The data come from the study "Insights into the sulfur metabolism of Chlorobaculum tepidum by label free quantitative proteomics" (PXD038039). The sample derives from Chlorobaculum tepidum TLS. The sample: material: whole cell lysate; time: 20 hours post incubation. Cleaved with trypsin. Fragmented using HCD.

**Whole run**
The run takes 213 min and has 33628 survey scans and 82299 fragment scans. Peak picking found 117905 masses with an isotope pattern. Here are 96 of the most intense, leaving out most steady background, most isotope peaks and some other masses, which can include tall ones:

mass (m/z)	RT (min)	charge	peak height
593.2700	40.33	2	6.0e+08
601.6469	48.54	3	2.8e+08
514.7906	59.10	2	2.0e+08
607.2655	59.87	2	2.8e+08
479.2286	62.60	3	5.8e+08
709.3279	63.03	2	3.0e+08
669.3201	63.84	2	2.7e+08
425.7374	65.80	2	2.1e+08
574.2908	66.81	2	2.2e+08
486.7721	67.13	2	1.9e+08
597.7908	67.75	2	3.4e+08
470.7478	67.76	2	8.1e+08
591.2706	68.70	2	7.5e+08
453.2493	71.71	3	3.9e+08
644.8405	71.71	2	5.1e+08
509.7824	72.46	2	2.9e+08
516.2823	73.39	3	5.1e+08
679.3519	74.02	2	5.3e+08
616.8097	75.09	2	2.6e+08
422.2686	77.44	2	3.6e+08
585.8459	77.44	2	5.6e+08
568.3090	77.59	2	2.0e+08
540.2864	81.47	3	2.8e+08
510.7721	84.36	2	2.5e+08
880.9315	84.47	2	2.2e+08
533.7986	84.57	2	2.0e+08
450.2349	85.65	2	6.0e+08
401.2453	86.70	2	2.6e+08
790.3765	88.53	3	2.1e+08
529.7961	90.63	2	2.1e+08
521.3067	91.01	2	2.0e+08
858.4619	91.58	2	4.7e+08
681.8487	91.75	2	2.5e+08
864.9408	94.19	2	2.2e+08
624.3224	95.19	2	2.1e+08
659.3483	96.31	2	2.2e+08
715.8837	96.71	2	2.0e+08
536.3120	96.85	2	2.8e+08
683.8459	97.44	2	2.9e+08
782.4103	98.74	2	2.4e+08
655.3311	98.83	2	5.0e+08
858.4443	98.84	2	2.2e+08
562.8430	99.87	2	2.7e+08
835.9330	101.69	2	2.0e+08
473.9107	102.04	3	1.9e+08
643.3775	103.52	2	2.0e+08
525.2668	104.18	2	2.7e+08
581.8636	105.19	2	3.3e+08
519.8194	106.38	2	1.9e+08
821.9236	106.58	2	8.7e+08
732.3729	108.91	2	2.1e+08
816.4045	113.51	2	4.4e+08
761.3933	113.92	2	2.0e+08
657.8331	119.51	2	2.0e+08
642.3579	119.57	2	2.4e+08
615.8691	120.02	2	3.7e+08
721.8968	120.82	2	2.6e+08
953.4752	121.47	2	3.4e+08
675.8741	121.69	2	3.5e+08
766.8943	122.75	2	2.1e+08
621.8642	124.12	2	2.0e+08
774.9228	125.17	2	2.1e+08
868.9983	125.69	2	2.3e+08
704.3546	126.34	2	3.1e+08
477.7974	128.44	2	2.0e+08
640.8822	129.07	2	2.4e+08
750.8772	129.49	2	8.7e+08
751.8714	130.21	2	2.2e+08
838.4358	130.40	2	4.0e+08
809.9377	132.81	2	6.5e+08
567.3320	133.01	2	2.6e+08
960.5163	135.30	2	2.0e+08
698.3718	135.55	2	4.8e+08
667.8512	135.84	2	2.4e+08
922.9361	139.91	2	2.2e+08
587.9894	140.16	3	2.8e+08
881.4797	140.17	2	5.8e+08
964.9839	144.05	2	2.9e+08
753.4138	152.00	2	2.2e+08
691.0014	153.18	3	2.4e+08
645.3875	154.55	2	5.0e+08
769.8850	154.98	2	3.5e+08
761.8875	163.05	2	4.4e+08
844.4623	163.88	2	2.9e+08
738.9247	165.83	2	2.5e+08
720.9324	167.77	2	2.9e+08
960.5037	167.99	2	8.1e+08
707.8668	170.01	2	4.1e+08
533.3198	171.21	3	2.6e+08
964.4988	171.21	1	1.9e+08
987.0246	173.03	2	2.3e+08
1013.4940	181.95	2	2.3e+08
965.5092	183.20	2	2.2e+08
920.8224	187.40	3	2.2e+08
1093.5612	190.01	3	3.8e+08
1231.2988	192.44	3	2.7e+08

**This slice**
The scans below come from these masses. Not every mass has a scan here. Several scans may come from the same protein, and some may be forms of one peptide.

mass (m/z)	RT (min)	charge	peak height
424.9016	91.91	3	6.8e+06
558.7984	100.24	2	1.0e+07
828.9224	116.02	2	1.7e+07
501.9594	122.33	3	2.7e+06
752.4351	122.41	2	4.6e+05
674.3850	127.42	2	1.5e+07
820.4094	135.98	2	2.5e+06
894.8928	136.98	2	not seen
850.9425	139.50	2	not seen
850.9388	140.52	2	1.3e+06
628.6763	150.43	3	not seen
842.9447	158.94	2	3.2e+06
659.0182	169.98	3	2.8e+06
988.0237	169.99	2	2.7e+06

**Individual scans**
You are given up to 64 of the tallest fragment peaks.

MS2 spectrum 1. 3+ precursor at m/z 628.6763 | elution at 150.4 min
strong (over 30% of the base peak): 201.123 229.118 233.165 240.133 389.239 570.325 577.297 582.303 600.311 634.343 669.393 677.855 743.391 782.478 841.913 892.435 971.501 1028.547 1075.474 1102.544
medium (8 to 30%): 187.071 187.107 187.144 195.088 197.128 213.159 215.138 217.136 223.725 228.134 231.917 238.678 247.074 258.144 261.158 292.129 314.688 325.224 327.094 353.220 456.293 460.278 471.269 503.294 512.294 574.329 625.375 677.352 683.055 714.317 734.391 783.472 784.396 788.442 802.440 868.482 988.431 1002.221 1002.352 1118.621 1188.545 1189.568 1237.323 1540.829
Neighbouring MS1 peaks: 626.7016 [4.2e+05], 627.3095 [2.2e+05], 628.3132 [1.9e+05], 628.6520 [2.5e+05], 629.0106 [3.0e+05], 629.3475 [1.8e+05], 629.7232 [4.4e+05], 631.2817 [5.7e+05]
ID: AKGAEIVIMDIDPAALEK
P(correct): 99%
Alternative assignments: n/a
Identified fragments:
b7+	669.39
b8+	782.48
b6+	570.33
y9+	971.50
y7+	743.39
b13++ 13C	677.86
y10+	1102.54
y3+	389.24
b3-NH3+	240.13
b10+	1028.55
y2-H2O+	258.14
b13++	677.35
y6++	314.69
internal-PAAL	353.22
y4+	460.28

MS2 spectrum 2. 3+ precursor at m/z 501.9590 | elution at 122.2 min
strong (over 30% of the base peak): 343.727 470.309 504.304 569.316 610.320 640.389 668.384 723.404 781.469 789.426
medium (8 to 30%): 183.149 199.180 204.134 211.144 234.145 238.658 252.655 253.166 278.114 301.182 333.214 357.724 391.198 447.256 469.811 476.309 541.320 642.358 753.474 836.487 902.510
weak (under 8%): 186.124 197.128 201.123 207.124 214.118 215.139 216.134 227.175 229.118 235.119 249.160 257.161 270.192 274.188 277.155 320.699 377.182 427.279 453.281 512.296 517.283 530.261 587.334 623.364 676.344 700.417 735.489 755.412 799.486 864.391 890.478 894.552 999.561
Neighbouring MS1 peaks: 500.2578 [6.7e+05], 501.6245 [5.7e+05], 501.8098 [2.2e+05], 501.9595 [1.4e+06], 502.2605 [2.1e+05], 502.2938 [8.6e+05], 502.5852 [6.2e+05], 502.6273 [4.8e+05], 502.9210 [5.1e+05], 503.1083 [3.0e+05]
ID: RQGIGGVLLYNVSK
P(correct): 99%
Alternative assignments: n/a
Identified fragments:
b7+	668.38
b6+	569.32
a7+	640.39
y5+	610.32
y6+	723.40
b8+	781.47
y2+	234.15
a8+	753.47
y7+	836.49
y4+	447.26
internal-LYN	391.20
y3+	333.21
a6+	541.32
internal-YNV	377.18
internal-GGV	214.12
b5+	512.30
b9+	894.55
y2-H2O+	216.13
Apparently also in the isolation window: IRPHPLFGDPVVR (3+, m/z 501.62): b2+ 270.19, y2+ 274.19, y4+ 470.31, b4+ 504.30, y6+ 642.36, y7+ 789.43, y8+ 902.51, y9+ 999.56

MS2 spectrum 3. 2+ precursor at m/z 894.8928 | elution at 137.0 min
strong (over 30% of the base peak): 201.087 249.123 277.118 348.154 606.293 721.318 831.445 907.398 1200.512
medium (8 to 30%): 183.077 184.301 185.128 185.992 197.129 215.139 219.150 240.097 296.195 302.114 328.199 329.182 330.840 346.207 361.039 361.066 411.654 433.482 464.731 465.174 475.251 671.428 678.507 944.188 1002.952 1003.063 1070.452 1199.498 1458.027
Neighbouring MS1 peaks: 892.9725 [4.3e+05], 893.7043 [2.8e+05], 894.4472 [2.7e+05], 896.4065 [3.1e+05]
ID: EAFEIEYWDMEQAK
P(correct): 99%
Alternative assignments: n/a
Identified fragments:
b2+	201.09
y6+	721.32
b3+	348.15
y5+	606.29
y7+	907.40
y9+	1199.50
y3+	346.21
y8+	1070.45
y3-NH3+	329.18
internal-YWD	465.17
b2-H2O+	183.08
y3-H2O+	328.20
y4+	475.25

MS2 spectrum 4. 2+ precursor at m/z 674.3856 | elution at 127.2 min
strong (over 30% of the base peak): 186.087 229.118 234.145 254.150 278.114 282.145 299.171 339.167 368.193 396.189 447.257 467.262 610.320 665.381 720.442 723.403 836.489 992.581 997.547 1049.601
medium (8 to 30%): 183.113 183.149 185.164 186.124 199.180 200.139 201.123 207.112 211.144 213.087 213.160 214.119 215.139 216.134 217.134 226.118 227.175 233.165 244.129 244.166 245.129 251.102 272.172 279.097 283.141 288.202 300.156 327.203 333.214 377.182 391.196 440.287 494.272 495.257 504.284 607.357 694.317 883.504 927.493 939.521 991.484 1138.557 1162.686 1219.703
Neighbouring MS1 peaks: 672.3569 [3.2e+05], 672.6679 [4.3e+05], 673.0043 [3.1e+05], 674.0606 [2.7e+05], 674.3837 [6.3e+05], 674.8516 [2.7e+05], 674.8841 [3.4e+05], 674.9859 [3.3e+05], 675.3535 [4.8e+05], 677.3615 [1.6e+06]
Compared with scan 2, the neutral mass is about 156.10 Da lighter. Shared peaks include scan 2's y2+, y3+, y4+, y5+, y6+ and y7+.
ID: QGIGGVLLYNVSK
P(correct): 99%
Alternative assignments: n/a
Identified fragments:
y10+	1049.60
y7+	836.49
y5+	610.32
y2+	234.15
b5-NH3+	396.19
b2+	186.09
y6+	723.40
b3+	299.17
b3-NH3+	282.15
b10-H2O+	997.55
y4+	447.26
parent-H2O++	665.38
internal-YN	278.11
b4-NH3+	339.17
b8-H2O+	720.44
y9+	992.58
b6-NH3+	495.26
internal-IGGV	327.20
b7-H2O+	607.36
internal-LL-CO	199.18
internal-VL	213.16
b9-H2O+	883.50
y11+	1162.69
internal-NV-CO	186.12
internal-LL	227.18
internal-NV	214.12
internal-LYN	391.20
y3+	333.21
y2-H2O+	216.13
y12+	1219.70
internal-LLYN	504.28
b6-H2O+	494.27
internal-VL-CO	185.16
internal-YNV	377.18

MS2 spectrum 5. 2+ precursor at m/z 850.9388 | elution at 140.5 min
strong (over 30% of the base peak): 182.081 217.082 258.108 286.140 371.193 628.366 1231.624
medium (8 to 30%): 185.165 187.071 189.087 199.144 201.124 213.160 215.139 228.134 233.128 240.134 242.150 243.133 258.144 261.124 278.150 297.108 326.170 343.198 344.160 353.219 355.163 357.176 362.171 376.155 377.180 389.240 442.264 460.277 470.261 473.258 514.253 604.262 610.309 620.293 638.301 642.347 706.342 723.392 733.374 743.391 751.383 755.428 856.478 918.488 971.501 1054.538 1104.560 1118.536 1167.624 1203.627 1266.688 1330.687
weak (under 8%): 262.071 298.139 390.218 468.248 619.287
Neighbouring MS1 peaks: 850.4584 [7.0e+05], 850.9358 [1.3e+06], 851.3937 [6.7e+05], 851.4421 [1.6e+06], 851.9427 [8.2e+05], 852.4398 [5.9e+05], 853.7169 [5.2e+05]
Compared with scan 1, the neutral mass is about 183.14 Da lighter. Recurring here: that scan's y3+, y4+, y7+ and y9+.
ID: GAEIVIM(+15.99)DIDPAALEK
P(correct): 99%
Alternative assignments: n/a
Identified fragments:
y6+	628.37
b3+	258.11
b4+	371.19
y11+	1231.62
y11-CH4SO+	1167.62
y9+	971.50
y10+	1118.54
y10-CH4SO+	1054.54
y7+	743.39
y8+	856.48
y4+	460.28
a4+	343.20
b5+	470.26
internal-PAA	240.13
y12-CH4SO+	1266.69
y2-H2O+	258.14
internal-PAAL	353.22
y4-H2O+	442.26
internal-DPAA	355.16
y12+	1330.69
y3+	389.24
internal-IM(+15.99)D	376.16
internal-IDP	326.17
Apparently also in the isolation window: VADIDKIYGEVVTDY (2+, m/z 850.42): y1+ 182.08, b3+ 286.14, y2+ 297.11, b5+ 514.25, b6+ 642.35, b7+ 755.43, b8+ 918.49, b10+ 1104.56, b11+ 1203.63

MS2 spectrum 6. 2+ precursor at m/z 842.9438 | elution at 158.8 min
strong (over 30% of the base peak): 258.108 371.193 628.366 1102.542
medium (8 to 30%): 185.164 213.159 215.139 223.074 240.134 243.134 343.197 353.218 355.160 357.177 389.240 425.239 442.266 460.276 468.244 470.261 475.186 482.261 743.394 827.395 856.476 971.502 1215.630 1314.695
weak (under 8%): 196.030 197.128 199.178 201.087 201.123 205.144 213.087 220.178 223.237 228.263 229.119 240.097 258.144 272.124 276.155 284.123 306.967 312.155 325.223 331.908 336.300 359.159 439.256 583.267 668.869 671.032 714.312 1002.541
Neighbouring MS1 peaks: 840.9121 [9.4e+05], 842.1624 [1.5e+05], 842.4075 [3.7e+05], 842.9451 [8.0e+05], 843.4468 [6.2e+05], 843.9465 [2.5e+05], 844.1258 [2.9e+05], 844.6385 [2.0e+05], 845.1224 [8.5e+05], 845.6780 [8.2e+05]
Relative to scan 5, the neutral mass is about 15.99 Da lighter. The peaks in common include scan 5's b4+, b5+, y3+, y4+, y6+, y7+, y8+ and y9+. Shifted by that mass: scan 5's y10+ to 1102.54, y11+ to 1215.63, y12+ to 1314.70.
ID: GAEIVIMDIDPAALEK
P(correct): 99%
Alternative assignments: n/a
Identified fragments:
y6+	628.37
b3+	258.11
b4+	371.19
y10+	1102.54
y11+	1215.63
y9+	971.50
b5+	470.26
y12+	1314.70
a4+	343.20
y8+	856.48
internal-EI	243.13
y4-H2O+	442.27
internal-PAA	240.13
internal-PAAL	353.22
y4+	460.28
internal-PAALE	482.26
internal-IV	213.16
internal-IV-CO	185.16
y7+	743.39
y3+	389.24
internal-EI-CO	215.14
internal-MDID	475.19
internal-DPAA	355.16
y2-H2O+	258.14
internal-AE	201.09
y2+	276.16
internal-DP	213.09
internal-DPA	284.12
internal-DI-CO	201.12
internal-DI	229.12
b3-H2O+	240.10

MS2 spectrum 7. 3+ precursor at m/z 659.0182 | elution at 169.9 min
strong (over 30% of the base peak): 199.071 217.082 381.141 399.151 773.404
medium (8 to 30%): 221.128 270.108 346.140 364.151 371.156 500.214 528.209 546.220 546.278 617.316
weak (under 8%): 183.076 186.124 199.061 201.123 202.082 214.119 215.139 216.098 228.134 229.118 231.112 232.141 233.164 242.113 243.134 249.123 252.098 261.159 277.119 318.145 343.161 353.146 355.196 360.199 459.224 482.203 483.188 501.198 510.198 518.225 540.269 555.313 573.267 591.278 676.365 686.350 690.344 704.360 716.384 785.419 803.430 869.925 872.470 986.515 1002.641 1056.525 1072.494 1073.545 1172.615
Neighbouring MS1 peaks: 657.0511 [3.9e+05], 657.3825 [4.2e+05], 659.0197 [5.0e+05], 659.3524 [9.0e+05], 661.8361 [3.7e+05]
ID: TFGGLDIVVSNVGVAWQGR
P(correct): 99%
Alternative assignments: n/a
Identified fragments:
y7+	773.40
y5+	617.32
a2+	221.13
y4+	546.28
y10+	1073.55
y6+	716.38
b7+	704.36
b2+	249.12
b8+	803.43
b8-H2O+	785.42
y8+	872.47
y3+	360.20
b6+	591.28
b7-H2O+	686.35
y9+	986.52
y2+	232.14
y11+	1172.62
internal-GGLD	343.16
b6-H2O+	573.27
b2-H2O+	231.11
y10-NH3+	1056.53
internal-GGL	228.13
a7+	676.37

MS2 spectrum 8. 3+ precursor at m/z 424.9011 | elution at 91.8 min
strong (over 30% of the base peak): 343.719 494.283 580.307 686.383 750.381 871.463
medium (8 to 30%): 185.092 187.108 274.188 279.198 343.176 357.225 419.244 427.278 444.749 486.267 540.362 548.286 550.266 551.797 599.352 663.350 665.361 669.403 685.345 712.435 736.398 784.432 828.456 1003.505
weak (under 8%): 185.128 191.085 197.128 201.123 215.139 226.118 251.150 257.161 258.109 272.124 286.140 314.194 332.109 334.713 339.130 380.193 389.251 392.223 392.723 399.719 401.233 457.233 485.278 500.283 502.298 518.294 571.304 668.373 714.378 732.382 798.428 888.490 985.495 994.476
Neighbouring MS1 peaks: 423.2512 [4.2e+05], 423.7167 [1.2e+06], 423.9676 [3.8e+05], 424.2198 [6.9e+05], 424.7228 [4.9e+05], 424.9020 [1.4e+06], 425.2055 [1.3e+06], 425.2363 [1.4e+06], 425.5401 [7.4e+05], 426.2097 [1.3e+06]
ID: IGDVSDELLRR
P(correct): 99%
Alternative assignments: n/a
Identified fragments:
y10++	580.31
y8++	494.28
y5++	343.72
y7-NH3+	871.46
internal-VS	187.11
y7++	444.75
y9++	551.80
y6-NH3+	784.43
y4++	279.20
y5-NH3+	669.40
y3-NH3+	427.28
y4-NH3+	540.36
y7+	888.49
y5-H2O++	334.71
y10-H2O++	571.30
y8-H2O++	485.28
y6-NH3++	392.72
y2-NH3+	314.19
y6++	401.23
internal-SDE	332.11
b3+	286.14
internal-GDV	272.12
Apparently also in the isolation window: M(+15.99)AAADLHELMR (3+, m/z 425.21): y3+ 419.24, y4+ 548.29, y5+ 685.35, y6+ 798.43

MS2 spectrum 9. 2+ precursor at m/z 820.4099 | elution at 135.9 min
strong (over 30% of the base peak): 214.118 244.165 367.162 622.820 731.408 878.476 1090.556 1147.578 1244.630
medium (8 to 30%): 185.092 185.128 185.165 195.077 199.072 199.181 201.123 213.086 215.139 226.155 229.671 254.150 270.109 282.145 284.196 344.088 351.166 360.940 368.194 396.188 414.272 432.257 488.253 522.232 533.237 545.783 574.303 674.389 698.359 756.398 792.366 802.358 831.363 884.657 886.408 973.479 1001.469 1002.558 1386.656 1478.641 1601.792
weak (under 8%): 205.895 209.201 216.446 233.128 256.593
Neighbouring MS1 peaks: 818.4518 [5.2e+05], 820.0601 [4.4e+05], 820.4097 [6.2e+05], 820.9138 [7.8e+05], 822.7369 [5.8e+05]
ID: (-17.03)-QAVNPGPDFGPYGLPK
P(correct): 99%
Alternative assignments: n/a
Identified fragments:
y2+	244.17
y10+	1090.56
y12+	1244.63
y11+	1147.58
y12++	622.82
y8+	878.48
internal-PGPD	367.16
internal-VN	214.12
y7+	731.41
b4+	396.19
y2-H2O+	226.16
y10++	545.78
a3+	254.15
y6+	674.39
b6-NH3+	533.24
y4+	414.27
b3+	282.15
internal-GPD	270.11
y9-H2O++	488.25
internal-PD	213.09
a4+	368.19
internal-PD-CO	185.09

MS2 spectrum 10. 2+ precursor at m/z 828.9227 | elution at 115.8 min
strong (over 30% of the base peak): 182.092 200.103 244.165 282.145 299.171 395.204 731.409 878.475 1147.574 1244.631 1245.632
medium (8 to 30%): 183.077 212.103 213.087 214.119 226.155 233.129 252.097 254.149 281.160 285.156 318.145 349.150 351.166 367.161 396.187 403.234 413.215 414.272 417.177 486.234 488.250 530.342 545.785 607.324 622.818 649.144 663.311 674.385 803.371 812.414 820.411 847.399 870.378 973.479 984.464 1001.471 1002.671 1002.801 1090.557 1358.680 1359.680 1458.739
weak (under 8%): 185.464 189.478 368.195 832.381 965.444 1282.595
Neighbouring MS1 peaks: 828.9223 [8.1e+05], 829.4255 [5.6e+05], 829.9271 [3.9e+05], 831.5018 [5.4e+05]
Relative to scan 9, the neutral mass is about 17.03 Da heavier. Recurring here: scan 9's y6+, y7+, y8+, y10+, y10++, y11+, y12+ and y12++. Moved by the same mass: scan 9's b3+ to 299.17, b4+ to 413.22.
ID: QAVNPGPDFGPYGLPK
P(correct): 99%
Alternative assignments: n/a
Identified fragments:
y2+	244.17
y12+ 13C	1245.63
b2+	200.10
b3+	299.17
y12+	1244.63
y7+	731.41
y8+	878.48
y11+	1147.57
b4-H2O+	395.20
b3-NH3+	282.15
b2-H2O+	182.09
internal-PGPD	367.16
y12++	622.82
y10+	1090.56
internal-VN	214.12
y2-H2O+	226.16
b3-H2O+	281.16
y6+	674.39
internal-NP	212.10
internal-GPY	318.15
y9-H2O++	488.25
y10++	545.79
b2-NH3+	183.08
parent-NH3++	820.41
internal-PD	213.09
y13+ 13C	1359.68
y13+	1358.68
internal-AVN	285.16
b4+	413.22
b4-NH3+	396.19
y4+	414.27
internal-GPDF	417.18
b13-H2O+	1282.60
b10-H2O+	965.44
internal-VNPG	368.20

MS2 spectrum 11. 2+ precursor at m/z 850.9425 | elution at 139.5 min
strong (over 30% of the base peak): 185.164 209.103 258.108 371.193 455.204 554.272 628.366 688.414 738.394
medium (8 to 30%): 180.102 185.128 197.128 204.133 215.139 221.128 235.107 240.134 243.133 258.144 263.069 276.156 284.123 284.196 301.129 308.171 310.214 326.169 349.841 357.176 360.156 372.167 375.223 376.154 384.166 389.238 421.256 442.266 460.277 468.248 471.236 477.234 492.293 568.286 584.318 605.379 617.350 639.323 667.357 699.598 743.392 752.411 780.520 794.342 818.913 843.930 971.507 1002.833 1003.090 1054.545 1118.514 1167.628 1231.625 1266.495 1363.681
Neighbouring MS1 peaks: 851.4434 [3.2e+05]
Same precursor as scan 5. Shared peaks include scan 5's b3+, b4+, y3+, y4+, y6+, y7+, y9+ and y11+.
ID: GAEIVIM(+15.99)DIDPAALEK
P(correct): 99%
Alternative assignments: n/a
Identified fragments:
y6+	628.37
b3+	258.11
b4+	371.19
y11-CH4SO+	1167.63
internal-PAA	240.13
y4-H2O+	442.27
y2+	276.16
y10-CH4SO+	1054.55
y4+	460.28
y11+	1231.63
y9+	971.51
y7+	743.39
internal-IM(+15.99)D	376.15
internal-DPA	284.12
y3+	389.24
internal-IDP	326.17
y2-H2O+	258.14

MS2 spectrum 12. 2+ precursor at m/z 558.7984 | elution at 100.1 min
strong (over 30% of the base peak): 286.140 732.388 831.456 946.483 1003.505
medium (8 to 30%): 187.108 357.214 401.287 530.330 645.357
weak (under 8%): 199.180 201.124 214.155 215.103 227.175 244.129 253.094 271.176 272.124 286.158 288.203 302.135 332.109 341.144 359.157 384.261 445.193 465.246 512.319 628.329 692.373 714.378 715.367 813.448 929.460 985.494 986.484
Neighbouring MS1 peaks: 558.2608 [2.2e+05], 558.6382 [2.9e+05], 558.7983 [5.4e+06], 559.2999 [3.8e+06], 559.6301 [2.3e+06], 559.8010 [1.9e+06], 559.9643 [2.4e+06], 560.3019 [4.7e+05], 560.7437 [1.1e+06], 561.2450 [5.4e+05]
ID: IGDVSDELLR
P(correct): 99%
Alternative assignments: n/a
Identified fragments:
y9+	1003.51
y6+	732.39
b3+	286.14
y8+	946.48
y7+	831.46
y4+	530.33
y5+	645.36
internal-VS	187.11
y3+	401.29
y9-H2O+	985.49
y2+	288.20
internal-SDE	332.11
internal-SDEL	445.19
y2-NH3+	271.18
y6-H2O+	714.38
y9-NH3+	986.48
y8-NH3+	929.46
internal-DV	215.10
internal-LL-CO	199.18
internal-GDV	272.12
y4-H2O+	512.32
y3-NH3+	384.26
internal-LL	227.18
internal-GDVS	359.16
y6-NH3+	715.37
y7-H2O+	813.45
y5-NH3+	628.33
internal-DVS	302.14

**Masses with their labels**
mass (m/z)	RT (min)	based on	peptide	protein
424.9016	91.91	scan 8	IGDVSDELLRR	Oxidoreductase, short-chain dehydrogenase/reductase family (Q8KBL2)
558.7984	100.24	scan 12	IGDVSDELLR	Oxidoreductase, short-chain dehydrogenase/reductase family (Q8KBL2)
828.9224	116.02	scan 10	QAVNPGPDFGPYGLPK	Oxidoreductase, short-chain dehydrogenase/reductase family (Q8KBL2)
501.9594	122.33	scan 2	RQGIGGVLLYNVSK	Oxidoreductase, short-chain dehydrogenase/reductase family (Q8KBL2)
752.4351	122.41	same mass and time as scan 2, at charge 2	RQGIGGVLLYNVSK	Oxidoreductase, short-chain dehydrogenase/reductase family (Q8KBL2)
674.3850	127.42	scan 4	QGIGGVLLYNVSK	Oxidoreductase, short-chain dehydrogenase/reductase family (Q8KBL2)
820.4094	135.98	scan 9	(-17.03)-QAVNPGPDFGPYGLPK	Oxidoreductase, short-chain dehydrogenase/reductase family (Q8KBL2)
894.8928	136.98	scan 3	EAFEIEYWDMEQAK	Oxidoreductase, short-chain dehydrogenase/reductase family (Q8KBL2)
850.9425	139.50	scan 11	GAEIVIM(+15.99)DIDPAALEK	Oxidoreductase, short-chain dehydrogenase/reductase family (Q8KBL2)
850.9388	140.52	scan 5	GAEIVIM(+15.99)DIDPAALEK	Oxidoreductase, short-chain dehydrogenase/reductase family (Q8KBL2)
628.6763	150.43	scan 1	AKGAEIVIMDIDPAALEK	Oxidoreductase, short-chain dehydrogenase/reductase family (Q8KBL2)
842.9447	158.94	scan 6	GAEIVIMDIDPAALEK	Oxidoreductase, short-chain dehydrogenase/reductase family (Q8KBL2)
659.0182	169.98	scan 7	TFGGLDIVVSNVGVAWQGR	Oxidoreductase, short-chain dehydrogenase/reductase family (Q8KBL2)
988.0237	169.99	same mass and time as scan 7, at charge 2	TFGGLDIVVSNVGVAWQGR	Oxidoreductase, short-chain dehydrogenase/reductase family (Q8KBL2)

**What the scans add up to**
- Scans 1, 2, 3, 4, 5, 6, 7, 8, 9, 10, 11 and 12: 9 peptides of Oxidoreductase, short-chain dehydrogenase/reductase family (CT1774, Q8KBL2). These scans cover residues 420-433, 467-484, 516-545 and 567-596 of its 694 residues.